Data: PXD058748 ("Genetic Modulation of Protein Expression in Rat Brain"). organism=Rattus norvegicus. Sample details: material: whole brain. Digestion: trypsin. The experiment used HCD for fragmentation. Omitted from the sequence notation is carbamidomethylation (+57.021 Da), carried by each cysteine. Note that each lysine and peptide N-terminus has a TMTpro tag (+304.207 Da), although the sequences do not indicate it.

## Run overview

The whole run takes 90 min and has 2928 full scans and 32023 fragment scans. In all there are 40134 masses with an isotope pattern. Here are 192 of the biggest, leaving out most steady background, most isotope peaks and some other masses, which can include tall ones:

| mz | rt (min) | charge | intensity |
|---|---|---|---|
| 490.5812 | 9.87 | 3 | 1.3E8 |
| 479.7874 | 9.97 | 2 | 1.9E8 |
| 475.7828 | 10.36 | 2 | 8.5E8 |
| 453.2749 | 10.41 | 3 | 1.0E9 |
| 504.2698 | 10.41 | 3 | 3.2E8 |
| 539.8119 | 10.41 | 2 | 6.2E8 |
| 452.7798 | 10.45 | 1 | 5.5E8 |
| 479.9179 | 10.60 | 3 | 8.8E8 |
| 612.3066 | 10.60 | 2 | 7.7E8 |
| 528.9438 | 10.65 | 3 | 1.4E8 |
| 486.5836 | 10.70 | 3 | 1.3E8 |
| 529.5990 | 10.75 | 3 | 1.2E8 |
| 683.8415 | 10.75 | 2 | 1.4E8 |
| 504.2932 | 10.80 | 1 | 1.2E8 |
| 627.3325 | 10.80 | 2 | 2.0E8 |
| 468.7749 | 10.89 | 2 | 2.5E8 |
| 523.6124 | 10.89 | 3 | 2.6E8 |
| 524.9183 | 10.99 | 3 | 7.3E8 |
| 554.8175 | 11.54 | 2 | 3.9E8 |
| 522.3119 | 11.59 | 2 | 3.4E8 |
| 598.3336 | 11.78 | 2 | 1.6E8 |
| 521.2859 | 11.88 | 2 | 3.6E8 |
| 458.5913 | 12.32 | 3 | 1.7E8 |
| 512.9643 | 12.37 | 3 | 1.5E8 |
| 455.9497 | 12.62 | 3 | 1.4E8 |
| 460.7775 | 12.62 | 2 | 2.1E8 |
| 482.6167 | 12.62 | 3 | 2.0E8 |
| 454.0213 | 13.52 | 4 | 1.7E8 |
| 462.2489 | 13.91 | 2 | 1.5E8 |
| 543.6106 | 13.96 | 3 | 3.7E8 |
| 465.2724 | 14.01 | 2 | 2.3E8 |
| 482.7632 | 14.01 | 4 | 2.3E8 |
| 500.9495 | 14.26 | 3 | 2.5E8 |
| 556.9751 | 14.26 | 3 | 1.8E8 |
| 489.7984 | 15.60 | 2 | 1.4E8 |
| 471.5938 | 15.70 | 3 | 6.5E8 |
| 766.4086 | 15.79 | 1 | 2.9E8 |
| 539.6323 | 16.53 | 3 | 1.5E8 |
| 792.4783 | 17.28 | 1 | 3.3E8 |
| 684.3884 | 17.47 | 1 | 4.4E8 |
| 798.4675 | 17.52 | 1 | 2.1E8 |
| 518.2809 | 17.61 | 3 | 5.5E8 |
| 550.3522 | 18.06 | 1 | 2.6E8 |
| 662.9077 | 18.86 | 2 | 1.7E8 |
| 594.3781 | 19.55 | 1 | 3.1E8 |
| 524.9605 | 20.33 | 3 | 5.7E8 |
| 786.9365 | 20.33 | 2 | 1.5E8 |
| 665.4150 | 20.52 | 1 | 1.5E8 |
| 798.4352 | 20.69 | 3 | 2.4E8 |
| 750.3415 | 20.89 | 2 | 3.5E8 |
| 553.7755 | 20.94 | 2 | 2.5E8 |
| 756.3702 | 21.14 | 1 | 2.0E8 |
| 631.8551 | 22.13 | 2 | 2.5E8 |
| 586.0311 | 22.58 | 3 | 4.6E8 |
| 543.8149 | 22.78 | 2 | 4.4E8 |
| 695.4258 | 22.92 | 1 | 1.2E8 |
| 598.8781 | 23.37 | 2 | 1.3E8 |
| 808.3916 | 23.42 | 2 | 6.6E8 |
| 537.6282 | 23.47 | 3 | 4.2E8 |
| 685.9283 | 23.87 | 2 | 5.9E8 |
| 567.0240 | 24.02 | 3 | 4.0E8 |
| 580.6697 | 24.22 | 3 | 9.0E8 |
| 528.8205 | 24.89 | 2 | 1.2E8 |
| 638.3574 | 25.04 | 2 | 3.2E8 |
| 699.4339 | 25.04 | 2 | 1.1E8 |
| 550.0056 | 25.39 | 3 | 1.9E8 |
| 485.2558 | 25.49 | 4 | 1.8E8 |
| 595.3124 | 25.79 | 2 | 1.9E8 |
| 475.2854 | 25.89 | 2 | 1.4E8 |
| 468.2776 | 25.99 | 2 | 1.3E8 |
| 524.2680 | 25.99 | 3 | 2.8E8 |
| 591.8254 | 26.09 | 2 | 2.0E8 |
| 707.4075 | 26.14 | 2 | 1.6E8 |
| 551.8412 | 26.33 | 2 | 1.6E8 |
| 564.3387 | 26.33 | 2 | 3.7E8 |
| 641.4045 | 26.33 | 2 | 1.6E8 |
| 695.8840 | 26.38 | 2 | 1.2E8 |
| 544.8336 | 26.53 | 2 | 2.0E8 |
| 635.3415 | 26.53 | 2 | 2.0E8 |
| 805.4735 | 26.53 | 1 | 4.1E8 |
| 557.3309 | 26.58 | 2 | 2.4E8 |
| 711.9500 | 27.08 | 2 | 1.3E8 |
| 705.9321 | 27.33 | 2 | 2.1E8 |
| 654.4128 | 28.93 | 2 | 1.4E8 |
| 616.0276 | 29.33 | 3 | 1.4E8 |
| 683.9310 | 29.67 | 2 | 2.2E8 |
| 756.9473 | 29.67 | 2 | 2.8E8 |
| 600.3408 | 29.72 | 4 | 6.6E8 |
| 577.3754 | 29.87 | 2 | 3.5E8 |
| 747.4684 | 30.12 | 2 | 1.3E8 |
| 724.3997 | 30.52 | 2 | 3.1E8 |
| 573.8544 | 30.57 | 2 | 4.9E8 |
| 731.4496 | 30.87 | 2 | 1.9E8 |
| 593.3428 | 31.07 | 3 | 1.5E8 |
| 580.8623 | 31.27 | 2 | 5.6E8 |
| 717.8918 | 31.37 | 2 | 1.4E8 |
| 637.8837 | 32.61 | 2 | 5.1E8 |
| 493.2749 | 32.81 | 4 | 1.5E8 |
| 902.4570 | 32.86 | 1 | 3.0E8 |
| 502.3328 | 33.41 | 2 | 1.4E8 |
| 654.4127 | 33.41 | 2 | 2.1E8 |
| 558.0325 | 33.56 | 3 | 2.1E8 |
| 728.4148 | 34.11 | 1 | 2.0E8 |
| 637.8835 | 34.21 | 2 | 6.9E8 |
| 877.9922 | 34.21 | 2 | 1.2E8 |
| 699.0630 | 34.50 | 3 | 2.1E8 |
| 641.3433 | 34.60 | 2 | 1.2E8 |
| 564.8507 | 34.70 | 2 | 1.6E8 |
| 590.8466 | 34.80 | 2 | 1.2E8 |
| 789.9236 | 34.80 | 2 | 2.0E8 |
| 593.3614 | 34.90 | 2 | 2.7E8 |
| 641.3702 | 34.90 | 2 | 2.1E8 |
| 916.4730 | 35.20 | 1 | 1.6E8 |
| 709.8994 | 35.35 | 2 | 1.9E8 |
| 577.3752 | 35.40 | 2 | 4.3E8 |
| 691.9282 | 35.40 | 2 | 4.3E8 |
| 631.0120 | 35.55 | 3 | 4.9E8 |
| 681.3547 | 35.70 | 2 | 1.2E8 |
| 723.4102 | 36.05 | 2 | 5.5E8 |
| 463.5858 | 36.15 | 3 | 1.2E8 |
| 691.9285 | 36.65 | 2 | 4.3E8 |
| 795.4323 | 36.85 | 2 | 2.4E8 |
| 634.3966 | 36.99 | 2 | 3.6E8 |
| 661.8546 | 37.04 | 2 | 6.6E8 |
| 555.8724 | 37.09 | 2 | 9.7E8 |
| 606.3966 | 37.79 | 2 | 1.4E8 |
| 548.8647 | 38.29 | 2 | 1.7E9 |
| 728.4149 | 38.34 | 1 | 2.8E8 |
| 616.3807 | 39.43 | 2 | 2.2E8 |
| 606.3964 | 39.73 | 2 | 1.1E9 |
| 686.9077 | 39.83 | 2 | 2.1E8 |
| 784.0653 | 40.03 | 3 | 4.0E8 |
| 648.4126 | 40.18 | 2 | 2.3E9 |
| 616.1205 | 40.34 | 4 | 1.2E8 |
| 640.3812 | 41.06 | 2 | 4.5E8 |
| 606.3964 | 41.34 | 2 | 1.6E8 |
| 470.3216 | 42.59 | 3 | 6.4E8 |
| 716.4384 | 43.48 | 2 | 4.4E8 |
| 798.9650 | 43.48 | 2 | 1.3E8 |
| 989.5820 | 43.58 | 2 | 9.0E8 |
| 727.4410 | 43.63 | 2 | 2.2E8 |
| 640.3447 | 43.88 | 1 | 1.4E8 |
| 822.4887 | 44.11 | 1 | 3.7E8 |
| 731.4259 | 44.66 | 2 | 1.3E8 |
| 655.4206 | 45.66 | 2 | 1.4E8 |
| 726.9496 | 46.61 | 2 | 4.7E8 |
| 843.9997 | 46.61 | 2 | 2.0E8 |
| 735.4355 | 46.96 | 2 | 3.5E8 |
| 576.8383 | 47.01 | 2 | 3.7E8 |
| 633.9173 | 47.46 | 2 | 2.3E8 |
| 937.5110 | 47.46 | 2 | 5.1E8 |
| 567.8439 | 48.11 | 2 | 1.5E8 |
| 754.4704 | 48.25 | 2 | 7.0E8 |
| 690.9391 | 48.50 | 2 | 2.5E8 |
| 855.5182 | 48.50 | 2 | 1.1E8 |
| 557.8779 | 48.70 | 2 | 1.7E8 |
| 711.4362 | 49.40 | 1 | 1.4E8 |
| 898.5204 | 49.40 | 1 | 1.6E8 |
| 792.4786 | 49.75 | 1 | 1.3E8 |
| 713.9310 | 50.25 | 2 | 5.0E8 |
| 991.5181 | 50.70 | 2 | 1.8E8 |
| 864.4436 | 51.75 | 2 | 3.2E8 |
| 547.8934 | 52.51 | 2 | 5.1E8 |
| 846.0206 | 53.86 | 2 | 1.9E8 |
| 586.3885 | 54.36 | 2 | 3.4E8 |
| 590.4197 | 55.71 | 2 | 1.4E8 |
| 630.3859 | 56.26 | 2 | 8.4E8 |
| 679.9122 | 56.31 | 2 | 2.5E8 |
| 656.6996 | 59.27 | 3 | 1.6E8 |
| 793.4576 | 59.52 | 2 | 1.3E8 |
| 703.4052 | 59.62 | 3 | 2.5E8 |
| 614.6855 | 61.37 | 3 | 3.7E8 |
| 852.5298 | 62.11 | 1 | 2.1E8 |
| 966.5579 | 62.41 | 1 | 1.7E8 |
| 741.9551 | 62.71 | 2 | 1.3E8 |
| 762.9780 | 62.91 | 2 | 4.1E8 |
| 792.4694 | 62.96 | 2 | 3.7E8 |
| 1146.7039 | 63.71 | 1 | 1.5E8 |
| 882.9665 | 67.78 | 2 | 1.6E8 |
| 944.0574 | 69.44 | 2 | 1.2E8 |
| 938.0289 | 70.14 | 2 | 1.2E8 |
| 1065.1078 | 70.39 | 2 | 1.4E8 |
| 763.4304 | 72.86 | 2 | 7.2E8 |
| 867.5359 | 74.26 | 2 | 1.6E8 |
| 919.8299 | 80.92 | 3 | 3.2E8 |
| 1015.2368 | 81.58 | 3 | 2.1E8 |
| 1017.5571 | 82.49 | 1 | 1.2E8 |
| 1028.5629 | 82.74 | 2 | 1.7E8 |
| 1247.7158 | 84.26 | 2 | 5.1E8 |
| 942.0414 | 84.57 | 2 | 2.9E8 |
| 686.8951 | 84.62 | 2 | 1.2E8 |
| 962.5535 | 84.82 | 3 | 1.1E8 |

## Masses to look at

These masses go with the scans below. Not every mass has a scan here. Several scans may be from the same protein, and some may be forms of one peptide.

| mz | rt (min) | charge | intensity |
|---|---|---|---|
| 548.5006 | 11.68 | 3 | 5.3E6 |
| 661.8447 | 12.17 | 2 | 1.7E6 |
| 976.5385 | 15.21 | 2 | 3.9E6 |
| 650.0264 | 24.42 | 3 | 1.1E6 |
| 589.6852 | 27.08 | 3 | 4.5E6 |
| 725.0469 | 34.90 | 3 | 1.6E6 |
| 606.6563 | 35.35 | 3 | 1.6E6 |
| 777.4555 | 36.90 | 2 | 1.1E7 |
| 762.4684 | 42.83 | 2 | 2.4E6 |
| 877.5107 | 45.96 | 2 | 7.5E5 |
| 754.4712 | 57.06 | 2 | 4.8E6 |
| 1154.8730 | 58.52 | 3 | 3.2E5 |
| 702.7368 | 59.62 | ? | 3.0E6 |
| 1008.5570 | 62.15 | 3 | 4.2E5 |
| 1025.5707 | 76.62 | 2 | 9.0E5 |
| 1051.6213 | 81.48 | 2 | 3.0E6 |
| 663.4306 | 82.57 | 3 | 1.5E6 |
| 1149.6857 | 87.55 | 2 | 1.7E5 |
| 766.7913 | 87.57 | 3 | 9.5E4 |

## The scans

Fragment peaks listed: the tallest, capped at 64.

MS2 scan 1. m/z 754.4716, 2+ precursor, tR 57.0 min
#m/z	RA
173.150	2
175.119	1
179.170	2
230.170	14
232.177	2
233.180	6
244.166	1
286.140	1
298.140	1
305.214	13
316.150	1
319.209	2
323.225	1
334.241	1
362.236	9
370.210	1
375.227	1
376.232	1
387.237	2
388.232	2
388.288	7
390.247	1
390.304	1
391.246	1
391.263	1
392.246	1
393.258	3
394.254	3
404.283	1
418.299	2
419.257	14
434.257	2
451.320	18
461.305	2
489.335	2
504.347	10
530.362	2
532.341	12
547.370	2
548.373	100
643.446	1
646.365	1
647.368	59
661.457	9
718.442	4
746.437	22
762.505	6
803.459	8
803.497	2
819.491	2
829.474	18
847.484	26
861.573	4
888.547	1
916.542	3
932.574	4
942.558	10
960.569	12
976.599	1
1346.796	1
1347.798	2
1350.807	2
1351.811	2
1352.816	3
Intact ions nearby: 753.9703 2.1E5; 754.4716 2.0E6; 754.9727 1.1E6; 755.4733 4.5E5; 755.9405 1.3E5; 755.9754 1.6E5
Proposed peptide: GGIDVTLPK, probability 0.99
Protein: AHNAK nucleoprotein (Ahnak, A0ABK0LFP9)
Fragment assignments: y1 = 451.320, y2 = 548.373, y3 = 661.457, y4 = 762.505, y5 = 861.573, y6 = 976.599, b1 = 362.236, b2 = 419.257, b3 = 532.341, b4 = 647.368, b5 = 746.437, b6 = 847.484, b7 = 960.569, y2-H2O = 530.362, y3-H2O = 643.446, b6-H2O = 829.474, b7-H2O = 942.558, a1 = 334.241, a2 = 391.263, a3 = 504.347, a5 = 718.442, a6 = 819.491, a7 = 932.574, internal-GID = 286.140, internal-DVT-H2O = 298.140, internal-DVT = 316.150, tag ion = 305.214

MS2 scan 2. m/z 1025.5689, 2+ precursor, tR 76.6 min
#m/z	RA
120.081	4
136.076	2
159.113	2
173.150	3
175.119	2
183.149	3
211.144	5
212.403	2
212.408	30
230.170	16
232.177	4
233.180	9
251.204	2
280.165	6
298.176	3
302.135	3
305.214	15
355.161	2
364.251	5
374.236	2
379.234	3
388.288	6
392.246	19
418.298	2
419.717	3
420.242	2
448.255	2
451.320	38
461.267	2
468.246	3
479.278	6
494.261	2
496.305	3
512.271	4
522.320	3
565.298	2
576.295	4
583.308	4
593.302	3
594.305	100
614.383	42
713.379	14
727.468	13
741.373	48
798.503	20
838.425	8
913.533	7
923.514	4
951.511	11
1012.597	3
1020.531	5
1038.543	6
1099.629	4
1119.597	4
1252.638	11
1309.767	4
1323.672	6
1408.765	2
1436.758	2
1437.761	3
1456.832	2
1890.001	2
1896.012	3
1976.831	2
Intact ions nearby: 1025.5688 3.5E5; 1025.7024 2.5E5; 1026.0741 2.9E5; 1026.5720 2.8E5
Proposed peptide: SSDFPLSVDAIYK, probability 0.99
Protein: Sacsin (Sacs, D4A1D3)
Fragment assignments: y1 = 451.320, y2 = 614.383, y3 = 727.468, y4 = 798.503, y5 = 913.533, y6 = 1012.597, y7 = 1099.629, y9 = 1309.767, y10 = 1456.832, b1 = 392.246, b2 = 479.278, b3 = 594.305, b4 = 741.373, b5 = 838.425, b6 = 951.511, b7 = 1038.543, b9 = 1252.638, b10 = 1323.672, b11 = 1436.758, b2-H2O = 461.267, b3-H2O = 576.295, b7-H2O = 1020.531, b8-H2O = 1119.597, a1 = 364.251, a4 = 713.379, a6 = 923.514, a11 = 1408.765, internal-PL-CO = 183.149, internal-PL = 211.144, internal-PLS-H2O = 280.165, internal-PLS = 298.176, internal-SVD = 302.135, internal-PLSVD = 512.271, internal-PLSVDA = 583.308, immonium F = 120.081, immonium Y = 136.076, tag ion = 305.214, b11 M+1 = 1437.761

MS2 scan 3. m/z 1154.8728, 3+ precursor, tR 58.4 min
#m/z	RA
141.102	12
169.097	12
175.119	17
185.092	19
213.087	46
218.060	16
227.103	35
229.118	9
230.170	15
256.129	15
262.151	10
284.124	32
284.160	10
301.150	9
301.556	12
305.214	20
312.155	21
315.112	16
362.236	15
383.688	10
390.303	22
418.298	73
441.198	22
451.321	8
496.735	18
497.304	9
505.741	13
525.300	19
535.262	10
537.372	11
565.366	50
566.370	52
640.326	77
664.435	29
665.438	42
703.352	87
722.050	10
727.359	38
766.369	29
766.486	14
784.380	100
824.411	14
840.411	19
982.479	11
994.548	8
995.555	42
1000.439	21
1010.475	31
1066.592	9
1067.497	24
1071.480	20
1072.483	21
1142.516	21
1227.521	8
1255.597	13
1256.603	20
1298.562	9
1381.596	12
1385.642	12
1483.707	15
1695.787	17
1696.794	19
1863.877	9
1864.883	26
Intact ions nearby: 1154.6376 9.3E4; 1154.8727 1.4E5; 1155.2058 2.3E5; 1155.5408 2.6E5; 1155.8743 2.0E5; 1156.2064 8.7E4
Proposed peptide: GYDSGPEGCATISPAPDVELAACHPASWSR, probability 0.99
Protein: Proline rich 36 (Prr36, D3ZUH5)
Fragment assignments: y1 = 175.119, y2 = 262.151, y4 = 535.262, y6 = 703.352, y7 = 840.411, y8 = 1000.439, y9 = 1071.480, y10 = 1142.516, y11 = 1255.597, y13 = 1483.707, y15 = 1695.787, y17 = 1863.877, b1 = 362.236, b2 = 525.300, b3 = 640.326, b4 = 727.359, b5 = 784.380, b7 = 1010.475, b8 = 1067.497, b9 = 1227.521, b10 = 1298.562, b14 = 1696.794, b16 = 1864.883, b5-H2O = 766.369, b11-H2O = 1381.596, a2 = 497.304, a7 = 982.479, internal-PA-CO = 141.102, internal-PA = 169.097, internal-SP = 185.092, internal-PD = 213.087, internal-GC = 218.060, internal-PE = 227.103, internal-VE = 229.118, internal-SPA = 256.129, internal-GPE = 284.124, internal-PDV = 312.155, internal-PDVE = 441.198, tag ion = 305.214, y9 M+1 = 1072.483, y11 M+1 = 1256.603

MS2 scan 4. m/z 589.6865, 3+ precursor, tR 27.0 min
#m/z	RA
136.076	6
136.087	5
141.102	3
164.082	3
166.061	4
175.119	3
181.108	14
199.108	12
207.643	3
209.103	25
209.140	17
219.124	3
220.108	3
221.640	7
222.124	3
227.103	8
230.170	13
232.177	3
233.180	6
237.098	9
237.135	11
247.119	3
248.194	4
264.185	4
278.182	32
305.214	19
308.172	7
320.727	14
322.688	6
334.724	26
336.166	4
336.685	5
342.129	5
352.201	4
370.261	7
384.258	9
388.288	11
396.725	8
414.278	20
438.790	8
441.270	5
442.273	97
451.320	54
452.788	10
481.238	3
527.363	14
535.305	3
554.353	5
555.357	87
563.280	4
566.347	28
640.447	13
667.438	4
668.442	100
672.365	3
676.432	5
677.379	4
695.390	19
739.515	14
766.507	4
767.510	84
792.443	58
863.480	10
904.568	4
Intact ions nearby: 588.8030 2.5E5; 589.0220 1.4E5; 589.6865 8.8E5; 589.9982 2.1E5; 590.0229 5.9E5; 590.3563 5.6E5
Proposed peptide: HLLVHAPEDK, probability 0.99
Protein: ATP-citrate synthase (Acly, P16638)
Fragment assignments: y1 = 451.320, y2 = 566.347, y3 = 695.390, y4 = 792.443, y4(2+) = 396.725, y5 = 863.480, b1 = 442.273, b1(2+) = 221.640, b2 = 555.357, b2(2+) = 278.182, b3 = 668.442, b3(2+) = 334.724, b4 = 767.510, b4(2+) = 384.258, b5 = 904.568, b5(2+) = 452.788, y3-H2O = 677.379, a1 = 414.278, a2 = 527.363, a3 = 640.447, a4 = 739.515, internal-HA-CO = 181.108, internal-PE-CO = 199.108, internal-HA = 209.103, internal-VH-CO = 209.140, internal-PE = 227.103, internal-VH = 237.135, internal-VHA = 308.172, internal-PED = 342.129, tag ion = 305.214

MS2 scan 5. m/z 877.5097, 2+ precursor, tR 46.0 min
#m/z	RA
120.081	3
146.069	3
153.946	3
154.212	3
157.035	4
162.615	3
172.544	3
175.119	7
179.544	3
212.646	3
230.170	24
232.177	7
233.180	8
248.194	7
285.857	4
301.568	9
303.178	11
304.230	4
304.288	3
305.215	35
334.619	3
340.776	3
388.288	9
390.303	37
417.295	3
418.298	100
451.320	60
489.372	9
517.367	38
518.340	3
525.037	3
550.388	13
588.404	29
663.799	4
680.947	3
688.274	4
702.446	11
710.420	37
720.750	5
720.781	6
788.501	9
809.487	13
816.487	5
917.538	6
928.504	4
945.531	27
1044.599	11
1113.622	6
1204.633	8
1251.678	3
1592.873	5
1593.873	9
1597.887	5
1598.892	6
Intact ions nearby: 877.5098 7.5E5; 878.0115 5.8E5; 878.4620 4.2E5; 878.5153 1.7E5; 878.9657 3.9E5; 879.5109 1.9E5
Proposed peptide: LVANNEVCVK, probability 0.99
Protein: Kelch-like protein 11 (Klhl11, D3ZPJ1)
Fragment assignments: y1 = 451.320, y2 = 550.388, y3 = 710.420, y4 = 809.487, b1 = 418.298, b2 = 517.367, b3 = 588.404, b4 = 702.446, b5 = 816.487, b6 = 945.531, b7 = 1044.599, b8 = 1204.633, b6-NH3 = 928.504, a1 = 390.303, a2 = 489.372, a6 = 917.538, tag ion = 305.215

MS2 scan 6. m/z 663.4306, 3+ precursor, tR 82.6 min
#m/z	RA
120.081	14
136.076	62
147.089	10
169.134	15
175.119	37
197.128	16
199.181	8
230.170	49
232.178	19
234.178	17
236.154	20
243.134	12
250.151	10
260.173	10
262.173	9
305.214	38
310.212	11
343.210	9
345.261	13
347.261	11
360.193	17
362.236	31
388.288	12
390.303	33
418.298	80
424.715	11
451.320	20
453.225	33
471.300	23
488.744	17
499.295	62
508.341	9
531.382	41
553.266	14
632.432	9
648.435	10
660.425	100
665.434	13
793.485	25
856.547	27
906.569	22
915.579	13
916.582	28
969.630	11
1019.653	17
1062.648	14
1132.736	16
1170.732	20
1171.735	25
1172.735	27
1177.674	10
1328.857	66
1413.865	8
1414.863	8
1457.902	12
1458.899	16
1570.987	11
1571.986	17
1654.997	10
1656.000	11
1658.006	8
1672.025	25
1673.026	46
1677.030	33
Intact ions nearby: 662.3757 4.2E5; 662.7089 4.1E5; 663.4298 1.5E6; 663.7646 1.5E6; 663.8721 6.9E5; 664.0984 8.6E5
Proposed peptide: LLEPVLLLGKER, probability 0.99
Protein: Small ribosomal subunit protein uS9 (Rps16, P62250)
Fragment assignments: y1 = 175.119, y4 = 793.485, y5 = 906.569, y6 = 1019.653, y7 = 1132.736, y9 = 1328.857, y10 = 1457.902, y11 = 1570.987, b1 = 418.298, b2 = 531.382, b3 = 660.425, b5 = 856.547, b6 = 969.630, a1 = 390.303, a3 = 632.432, internal-PVL = 310.212, tag ion = 305.214, y10 M+1 = 1458.899, y11 M+1 = 1571.986

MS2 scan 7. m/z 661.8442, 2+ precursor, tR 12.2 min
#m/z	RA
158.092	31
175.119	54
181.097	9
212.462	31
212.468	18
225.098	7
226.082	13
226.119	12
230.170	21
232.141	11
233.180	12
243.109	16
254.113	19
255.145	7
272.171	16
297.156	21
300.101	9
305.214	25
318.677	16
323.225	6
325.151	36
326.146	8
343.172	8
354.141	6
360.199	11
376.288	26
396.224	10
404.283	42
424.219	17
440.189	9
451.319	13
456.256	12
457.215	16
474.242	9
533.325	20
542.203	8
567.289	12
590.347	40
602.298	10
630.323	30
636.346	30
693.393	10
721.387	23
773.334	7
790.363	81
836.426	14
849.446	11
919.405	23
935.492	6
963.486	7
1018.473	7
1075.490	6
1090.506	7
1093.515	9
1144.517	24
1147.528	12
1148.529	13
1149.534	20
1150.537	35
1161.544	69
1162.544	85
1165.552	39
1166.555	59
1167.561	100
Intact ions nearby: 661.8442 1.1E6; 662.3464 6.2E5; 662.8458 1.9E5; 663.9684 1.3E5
Proposed peptide: VEGMQNQGR, probability 0.99
Protein: Ribosome-binding protein 1 (Rrbp1, F1M853)
Fragment assignments: y1 = 175.119, y2 = 232.141, y3 = 360.199, y4 = 474.242, y5 = 602.298, y7 = 790.363, y8 = 919.405, b1 = 404.283, b2 = 533.325, b3 = 590.347, b4 = 721.387, b5 = 849.446, b6 = 963.486, y1-NH3 = 158.092, y3-NH3 = 343.172, y4-NH3 = 457.215, y7-NH3 = 773.334, a1 = 376.288, a4 = 693.393, a6 = 935.492, tag ion = 305.214

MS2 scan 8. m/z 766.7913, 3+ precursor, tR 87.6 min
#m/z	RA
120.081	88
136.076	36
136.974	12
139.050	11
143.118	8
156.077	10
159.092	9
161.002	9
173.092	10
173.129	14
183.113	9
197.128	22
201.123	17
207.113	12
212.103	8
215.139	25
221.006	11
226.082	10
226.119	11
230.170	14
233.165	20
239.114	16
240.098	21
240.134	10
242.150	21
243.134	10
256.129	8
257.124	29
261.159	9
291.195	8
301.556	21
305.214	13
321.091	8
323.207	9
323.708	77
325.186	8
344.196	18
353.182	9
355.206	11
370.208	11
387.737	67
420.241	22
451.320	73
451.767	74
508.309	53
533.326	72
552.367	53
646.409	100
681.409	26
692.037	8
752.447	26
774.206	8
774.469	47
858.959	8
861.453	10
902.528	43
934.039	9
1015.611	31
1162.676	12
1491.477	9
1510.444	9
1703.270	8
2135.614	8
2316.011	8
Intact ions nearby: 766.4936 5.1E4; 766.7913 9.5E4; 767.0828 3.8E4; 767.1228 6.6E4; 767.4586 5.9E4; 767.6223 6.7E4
Proposed peptide: DILQQLFITAVAETK, probability 0.99
Protein: Zinc-regulated GTPase metalloprotein activator 1 (Zng1, Q99MB4)
Fragment assignments: y1 = 451.320, y2 = 552.367, y3 = 681.409, y4 = 752.447, b1 = 420.241, b2 = 533.326, b3 = 646.409, b4 = 774.469, b5 = 902.528, b6 = 1015.611, b7 = 1162.676, internal-TA = 173.092, internal-IT-H2O = 197.128, internal-IT = 215.139, internal-LF-CO = 233.165, internal-LQ = 242.150, internal-QQ = 257.124, internal-LF = 261.159, internal-LQQ = 370.208, immonium F = 120.081, tag ion = 305.214

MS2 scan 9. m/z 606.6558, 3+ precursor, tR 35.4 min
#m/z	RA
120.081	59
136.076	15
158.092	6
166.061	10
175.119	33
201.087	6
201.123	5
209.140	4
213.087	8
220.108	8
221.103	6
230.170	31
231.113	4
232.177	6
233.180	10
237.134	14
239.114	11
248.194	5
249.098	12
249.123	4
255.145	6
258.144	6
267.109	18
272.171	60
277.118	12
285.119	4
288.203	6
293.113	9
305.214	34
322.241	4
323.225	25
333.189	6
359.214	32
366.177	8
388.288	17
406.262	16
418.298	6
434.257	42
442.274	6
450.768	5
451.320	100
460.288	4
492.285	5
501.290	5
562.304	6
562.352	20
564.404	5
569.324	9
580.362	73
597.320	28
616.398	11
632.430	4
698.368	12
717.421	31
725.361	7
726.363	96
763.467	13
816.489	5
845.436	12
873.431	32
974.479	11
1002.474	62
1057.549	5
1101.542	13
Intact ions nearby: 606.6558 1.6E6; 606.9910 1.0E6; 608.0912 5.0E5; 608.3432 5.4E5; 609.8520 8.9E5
Proposed peptide: EYEFEVHEK, probability 0.99
Protein: Endothelin-converting enzyme-like 1 (Ecel1, Q9JHL3)
Fragment assignments: y1 = 451.320, y2 = 580.362, y3 = 717.421, y3(2+) = 359.214, y4 = 816.489, b1 = 434.257, b2 = 597.320, b3 = 726.363, b4 = 873.431, b5 = 1002.474, b6 = 1101.542, y2-H2O = 562.352, a1 = 406.262, a2 = 569.324, a3 = 698.368, a4 = 845.436, a5 = 974.479, internal-VH-CO = 209.140, internal-VH = 237.134, internal-HE-CO = 239.114, internal-HE-H2O = 249.098, internal-EF-CO = 249.123, internal-HE = 267.109, internal-EF = 277.118, internal-YE = 293.113, internal-EVH = 366.177, immonium F = 120.081, immonium Y = 136.076, tag ion = 305.214

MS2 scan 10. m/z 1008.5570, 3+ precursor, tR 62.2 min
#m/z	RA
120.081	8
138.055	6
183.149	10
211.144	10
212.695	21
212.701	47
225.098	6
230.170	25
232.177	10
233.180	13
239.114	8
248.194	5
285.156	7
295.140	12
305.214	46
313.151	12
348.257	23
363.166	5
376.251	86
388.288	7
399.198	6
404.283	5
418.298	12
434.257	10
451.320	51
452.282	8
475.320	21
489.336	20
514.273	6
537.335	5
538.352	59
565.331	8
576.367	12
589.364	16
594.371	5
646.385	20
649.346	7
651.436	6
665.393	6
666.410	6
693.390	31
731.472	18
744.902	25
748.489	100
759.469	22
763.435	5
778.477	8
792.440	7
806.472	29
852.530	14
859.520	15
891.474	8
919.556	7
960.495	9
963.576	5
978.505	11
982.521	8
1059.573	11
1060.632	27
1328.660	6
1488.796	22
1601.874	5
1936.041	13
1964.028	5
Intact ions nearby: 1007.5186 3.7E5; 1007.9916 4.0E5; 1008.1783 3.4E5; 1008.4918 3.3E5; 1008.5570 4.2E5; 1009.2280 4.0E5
Proposed peptide: AISSEGARPTVDLSFQPSQPLSK, probability 0.99
Protein: Tuberin (Tsc2, P49816)
Fragment assignments: y1 = 451.320, y2 = 538.352, y3 = 651.436, y4 = 748.489, y6 = 963.576, y7 = 1060.632, b1 = 376.251, b2 = 489.336, b3 = 576.367, b5 = 792.440, b12 = 1488.796, b12(2+) = 744.902, b13 = 1601.874, b16 = 1964.028, b16(2+) = 982.521, y5-NH3 = 859.520, b8-NH3 = 1059.573, a1 = 348.257, a16 = 1936.041, internal-PL-CO = 183.149, internal-PL = 211.144, internal-QPS-H2O = 295.140, internal-QPS = 313.151, internal-SFQ = 363.166, immonium F = 120.081, tag ion = 305.214

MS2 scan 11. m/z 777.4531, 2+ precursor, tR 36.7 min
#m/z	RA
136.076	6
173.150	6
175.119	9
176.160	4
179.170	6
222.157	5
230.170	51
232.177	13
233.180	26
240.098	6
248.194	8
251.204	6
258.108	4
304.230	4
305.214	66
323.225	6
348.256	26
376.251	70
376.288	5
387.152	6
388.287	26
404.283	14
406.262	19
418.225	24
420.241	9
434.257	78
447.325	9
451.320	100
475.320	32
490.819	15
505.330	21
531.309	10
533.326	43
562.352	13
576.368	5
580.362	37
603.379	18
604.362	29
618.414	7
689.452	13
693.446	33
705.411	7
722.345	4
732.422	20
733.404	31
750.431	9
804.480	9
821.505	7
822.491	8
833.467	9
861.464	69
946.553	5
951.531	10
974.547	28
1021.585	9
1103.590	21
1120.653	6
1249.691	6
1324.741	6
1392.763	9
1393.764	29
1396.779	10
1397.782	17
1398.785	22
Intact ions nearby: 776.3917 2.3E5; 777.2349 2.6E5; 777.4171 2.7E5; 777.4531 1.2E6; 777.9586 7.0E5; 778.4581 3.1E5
Proposed peptide: EVAEQLEK, probability 0.99
Protein: Dolichol-phosphate mannosyltransferase subunit 1 (rCG_32280, A6JXN6)
Fragment assignments: y1 = 451.320, y2 = 580.362, y3 = 693.446, y4 = 821.505, y6 = 1021.585, y7 = 1120.653, b1 = 434.257, b2 = 533.326, b3 = 604.362, b4 = 733.404, b5 = 861.464, b6 = 974.547, b7 = 1103.590, y2-H2O = 562.352, y4-NH3 = 804.480, a1 = 406.262, a2 = 505.330, a3 = 576.368, a4 = 705.411, a5 = 833.467, a6 = 946.553, internal-EQ-H2O = 240.098, internal-EQ = 258.108, tag ion = 305.214

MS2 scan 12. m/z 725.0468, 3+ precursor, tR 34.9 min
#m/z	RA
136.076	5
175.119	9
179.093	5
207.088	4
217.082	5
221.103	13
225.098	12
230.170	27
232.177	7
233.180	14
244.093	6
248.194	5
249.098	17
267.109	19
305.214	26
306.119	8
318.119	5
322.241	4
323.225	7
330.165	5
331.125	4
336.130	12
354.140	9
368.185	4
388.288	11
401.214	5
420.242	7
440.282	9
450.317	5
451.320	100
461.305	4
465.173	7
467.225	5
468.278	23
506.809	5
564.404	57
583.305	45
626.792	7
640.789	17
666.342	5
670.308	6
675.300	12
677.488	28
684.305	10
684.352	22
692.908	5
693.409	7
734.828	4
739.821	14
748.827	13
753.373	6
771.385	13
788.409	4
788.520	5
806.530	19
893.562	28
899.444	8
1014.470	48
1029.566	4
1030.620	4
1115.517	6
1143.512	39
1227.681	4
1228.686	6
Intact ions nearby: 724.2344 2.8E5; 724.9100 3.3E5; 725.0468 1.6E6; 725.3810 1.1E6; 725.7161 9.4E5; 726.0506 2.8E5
Proposed peptide: YDTSQDEHSELLK, probability 0.99
Protein: Coiled-coil domain containing 136 (Ccdc136, D4AAR7)
Fragment assignments: y1 = 451.320, y2 = 564.404, y3 = 677.488, y4 = 806.530, y5 = 893.562, y6 = 1030.620, b1 = 468.278, b2 = 583.305, b3 = 684.352, b4 = 771.385, b5 = 899.444, b6 = 1014.470, b7 = 1143.512, b8(2+) = 640.789, b9(2+) = 684.305, b10(2+) = 748.827, y4-H2O = 788.520, y6-H2O(2+) = 506.809, b3-H2O = 666.342, b4-H2O = 753.373, b9-H2O(2+) = 675.300, b10-H2O(2+) = 739.821, a1 = 440.282, a7 = 1115.517, internal-HS-H2O = 207.088, internal-DT = 217.082, internal-HS = 225.098, internal-QD = 244.093, internal-EH-H2O = 249.098, internal-EH = 267.109, internal-SEL = 330.165, internal-SQD = 331.125, internal-EHS-H2O = 336.130, internal-EHS = 354.140, internal-HSEL = 467.225, immonium Y = 136.076, tag ion = 305.214

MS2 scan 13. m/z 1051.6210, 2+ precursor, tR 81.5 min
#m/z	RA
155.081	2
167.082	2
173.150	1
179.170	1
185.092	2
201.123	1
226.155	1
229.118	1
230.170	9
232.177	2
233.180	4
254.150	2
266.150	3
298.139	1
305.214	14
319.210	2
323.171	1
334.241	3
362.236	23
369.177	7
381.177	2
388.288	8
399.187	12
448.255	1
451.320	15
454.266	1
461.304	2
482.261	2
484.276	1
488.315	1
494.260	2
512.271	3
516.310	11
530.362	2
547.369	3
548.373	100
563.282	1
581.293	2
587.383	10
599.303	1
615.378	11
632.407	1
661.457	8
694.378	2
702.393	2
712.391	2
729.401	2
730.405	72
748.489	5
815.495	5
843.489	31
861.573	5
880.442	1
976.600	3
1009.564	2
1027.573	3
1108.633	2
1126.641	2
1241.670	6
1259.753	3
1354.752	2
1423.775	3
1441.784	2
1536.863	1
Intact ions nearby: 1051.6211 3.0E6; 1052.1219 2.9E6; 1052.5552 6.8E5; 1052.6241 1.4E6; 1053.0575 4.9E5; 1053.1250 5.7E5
Proposed peptide: GPGVDLPSVDLSLPK, probability 0.99
Protein: AHNAK nucleoprotein (Ahnak, A0ABK0LFP9)
Fragment assignments: y1 = 451.320, y2 = 548.373, y3 = 661.457, y4 = 748.489, y5 = 861.573, y6 = 976.600, y9 = 1259.753, b1 = 362.236, b3 = 516.310, b4 = 615.378, b5 = 730.405, b6 = 843.489, b8 = 1027.573, b9 = 1126.641, b10 = 1241.670, b11 = 1354.752, b12 = 1441.784, y2-H2O = 530.362, b5-H2O = 712.391, b8-H2O = 1009.564, b9-H2O = 1108.633, b12-H2O = 1423.775, b13-H2O = 1536.863, a1 = 334.241, a3 = 488.315, a4 = 587.383, a6 = 815.495, internal-PG = 155.081, internal-PS-H2O = 167.082, internal-PS = 185.092, internal-LS = 201.123, internal-DL = 229.118, internal-PGV = 254.150, internal-PGVD = 369.177, internal-PSVD = 399.187, internal-PGVDL = 482.261, internal-PSVDL = 512.271, internal-PSVDLS = 599.303, tag ion = 305.214

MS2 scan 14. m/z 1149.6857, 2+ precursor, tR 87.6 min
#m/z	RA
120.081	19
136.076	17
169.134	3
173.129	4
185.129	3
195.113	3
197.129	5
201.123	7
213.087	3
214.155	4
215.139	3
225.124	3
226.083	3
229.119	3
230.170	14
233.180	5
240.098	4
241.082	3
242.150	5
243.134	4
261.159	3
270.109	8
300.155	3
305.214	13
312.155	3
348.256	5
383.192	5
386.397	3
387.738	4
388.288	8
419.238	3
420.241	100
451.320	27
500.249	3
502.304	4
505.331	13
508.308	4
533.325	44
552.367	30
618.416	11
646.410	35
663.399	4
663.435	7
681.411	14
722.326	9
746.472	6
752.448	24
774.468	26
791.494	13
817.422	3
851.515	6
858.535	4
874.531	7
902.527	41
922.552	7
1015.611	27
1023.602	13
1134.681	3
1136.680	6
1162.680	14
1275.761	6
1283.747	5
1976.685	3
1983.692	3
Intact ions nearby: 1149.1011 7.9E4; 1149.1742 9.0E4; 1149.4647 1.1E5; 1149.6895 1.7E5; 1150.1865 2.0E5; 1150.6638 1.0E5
Same neutral mass as scan 8, at another charge and at about the same time. Recurring here: that scan's b4, b5, b6, b7, y1, y2, y3 and y4.
Proposed peptide: DILQQLFITAVAETK, probability 0.99
Protein: Zinc-regulated GTPase metalloprotein activator 1 (Zng1, Q99MB4)
Fragment assignments: y1 = 451.320, y2 = 552.367, y3 = 681.411, y4 = 752.448, y5 = 851.515, y6 = 922.552, y7 = 1023.602, y8 = 1136.680, y9 = 1283.747, b1 = 420.241, b2 = 533.325, b3 = 646.410, b4 = 774.468, b5 = 902.527, b6 = 1015.611, b7 = 1162.680, b8 = 1275.761, y3-H2O = 663.399, a2 = 505.331, a3 = 618.416, a4 = 746.472, a5 = 874.531, a7 = 1134.681, internal-IT-H2O = 197.129, internal-LQ-CO = 214.155, internal-IT = 215.139, internal-LQ = 242.150, internal-LF = 261.159, internal-VAE = 300.155, internal-QLFI = 502.304, immonium F = 120.081, tag ion = 305.214

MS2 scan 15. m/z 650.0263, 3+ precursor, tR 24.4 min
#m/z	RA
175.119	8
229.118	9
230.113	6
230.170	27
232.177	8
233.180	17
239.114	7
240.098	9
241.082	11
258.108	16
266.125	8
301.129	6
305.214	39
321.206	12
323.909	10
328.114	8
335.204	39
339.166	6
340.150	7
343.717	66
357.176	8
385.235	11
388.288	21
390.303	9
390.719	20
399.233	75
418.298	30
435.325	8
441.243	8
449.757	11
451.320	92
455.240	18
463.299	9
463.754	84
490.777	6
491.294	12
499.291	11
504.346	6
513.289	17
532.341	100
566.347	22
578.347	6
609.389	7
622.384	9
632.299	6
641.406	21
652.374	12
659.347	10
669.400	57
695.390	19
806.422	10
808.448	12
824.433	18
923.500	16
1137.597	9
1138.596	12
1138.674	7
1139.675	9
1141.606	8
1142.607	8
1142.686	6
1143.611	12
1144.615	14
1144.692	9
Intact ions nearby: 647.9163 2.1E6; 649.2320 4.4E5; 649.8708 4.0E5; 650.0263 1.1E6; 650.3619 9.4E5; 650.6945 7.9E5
Proposed peptide: LNHQEVVEEDK, probability 0.99
Protein: Pre-mRNA-splicing factor SYF2 (Syf2, Q4QRB2)
Fragment assignments: y1 = 451.320, y2 = 566.347, y3 = 695.390, y4 = 824.433, y5 = 923.500, b1 = 418.298, b2 = 532.341, b3 = 669.400, b3(2+) = 335.204, b4(2+) = 399.233, b5(2+) = 463.754, b6(2+) = 513.289, y4-H2O = 806.422, b3-NH3 = 652.374, b4-NH3(2+) = 390.719, b5-NH3(2+) = 455.240, a1 = 390.303, a2 = 504.346, a3 = 641.406, internal-EV = 229.118, internal-QE-CO = 230.113, internal-QE-H2O = 240.098, internal-QE = 258.108, internal-HQ = 266.125, internal-QEV-H2O = 339.166, internal-QEV = 357.176, tag ion = 305.214

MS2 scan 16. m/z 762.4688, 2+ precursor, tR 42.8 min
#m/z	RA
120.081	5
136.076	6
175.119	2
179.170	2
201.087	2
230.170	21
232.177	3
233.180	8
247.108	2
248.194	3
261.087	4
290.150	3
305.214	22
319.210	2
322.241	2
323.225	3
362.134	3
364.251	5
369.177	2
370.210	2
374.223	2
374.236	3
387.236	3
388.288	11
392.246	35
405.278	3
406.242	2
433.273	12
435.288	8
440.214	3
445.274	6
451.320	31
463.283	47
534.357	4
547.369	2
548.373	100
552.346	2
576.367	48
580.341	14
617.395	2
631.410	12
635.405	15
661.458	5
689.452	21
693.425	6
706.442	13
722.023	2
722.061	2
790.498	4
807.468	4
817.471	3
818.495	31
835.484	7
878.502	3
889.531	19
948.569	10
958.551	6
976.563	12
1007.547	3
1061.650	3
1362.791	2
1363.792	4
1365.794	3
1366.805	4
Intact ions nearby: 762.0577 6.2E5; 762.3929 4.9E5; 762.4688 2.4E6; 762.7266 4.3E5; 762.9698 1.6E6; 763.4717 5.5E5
Proposed peptide: SAILEASPK, probability 0.99
Protein: Ribosome-binding protein 1 (Rrbp1, F1M853)
Fragment assignments: y1 = 451.320, y2 = 548.373, y3 = 635.405, y4 = 706.442, y5 = 835.484, y6 = 948.569, y7 = 1061.650, b1 = 392.246, b2 = 463.283, b3 = 576.367, b4 = 689.452, b5 = 818.495, b6 = 889.531, b7 = 976.563, y3-H2O = 617.395, y5-H2O = 817.471, b2-H2O = 445.274, b7-H2O = 958.551, a1 = 364.251, a2 = 435.288, a4 = 661.458, a5 = 790.498, internal-EA = 201.087, tag ion = 305.214

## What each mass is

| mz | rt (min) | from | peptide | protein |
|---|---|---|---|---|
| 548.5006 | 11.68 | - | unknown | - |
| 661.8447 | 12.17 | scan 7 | VEGMQNQGR | Rrbp1 |
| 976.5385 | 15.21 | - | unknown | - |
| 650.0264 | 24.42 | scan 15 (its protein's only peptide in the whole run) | LNHQEVVEEDK | Syf2 (rests on one peptide) |
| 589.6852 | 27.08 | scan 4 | HLLVHAPEDK | Acly |
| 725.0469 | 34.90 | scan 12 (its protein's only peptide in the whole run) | YDTSQDEHSELLK | Ccdc136 (rests on one peptide) |
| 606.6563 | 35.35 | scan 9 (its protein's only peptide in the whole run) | EYEFEVHEK | Ecel1 (rests on one peptide) |
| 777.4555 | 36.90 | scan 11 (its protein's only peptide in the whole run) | EVAEQLEK | Dolichol-phosphate mannosyltransferase subunit 1 (A6JXN6) (rests on one peptide) |
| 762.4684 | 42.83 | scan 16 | SAILEASPK | Rrbp1 |
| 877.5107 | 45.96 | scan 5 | LVANNEVCVK | Klhl11 |
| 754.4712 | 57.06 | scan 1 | GGIDVTLPK | Ahnak |
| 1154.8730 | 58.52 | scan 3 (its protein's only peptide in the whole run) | GYDSGPEGCATISPAPDVELAACHPASWSR | Prr36 (rests on one peptide) |
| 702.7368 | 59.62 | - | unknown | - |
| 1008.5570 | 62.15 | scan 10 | AISSEGARPTVDLSFQPSQPLSK | Tsc2 |
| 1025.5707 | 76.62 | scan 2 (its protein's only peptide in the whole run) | SSDFPLSVDAIYK | Sacs (rests on one peptide) |
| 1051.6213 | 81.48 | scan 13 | GPGVDLPSVDLSLPK | Ahnak |
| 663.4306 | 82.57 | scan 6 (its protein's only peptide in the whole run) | LLEPVLLLGKER | Rps16 (rests on one peptide) |
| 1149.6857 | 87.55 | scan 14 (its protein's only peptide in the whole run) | DILQQLFITAVAETK | Zng1 (rests on one peptide) |
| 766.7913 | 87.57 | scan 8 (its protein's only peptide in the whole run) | DILQQLFITAVAETK | Zng1 (rests on one peptide) |

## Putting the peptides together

- Scans 1 and 13: 2 peptides of AHNAK nucleoprotein (Ahnak, A0ABK0LFP9). These scans cover residues 622-630 and 5084-5098 of its 5678 residues.
- Scans 7 and 16: 2 peptides of Ribosome-binding protein 1 (Rrbp1, F1M853). These scans cover residues 167-175 and 522-530 of its 1453 residues.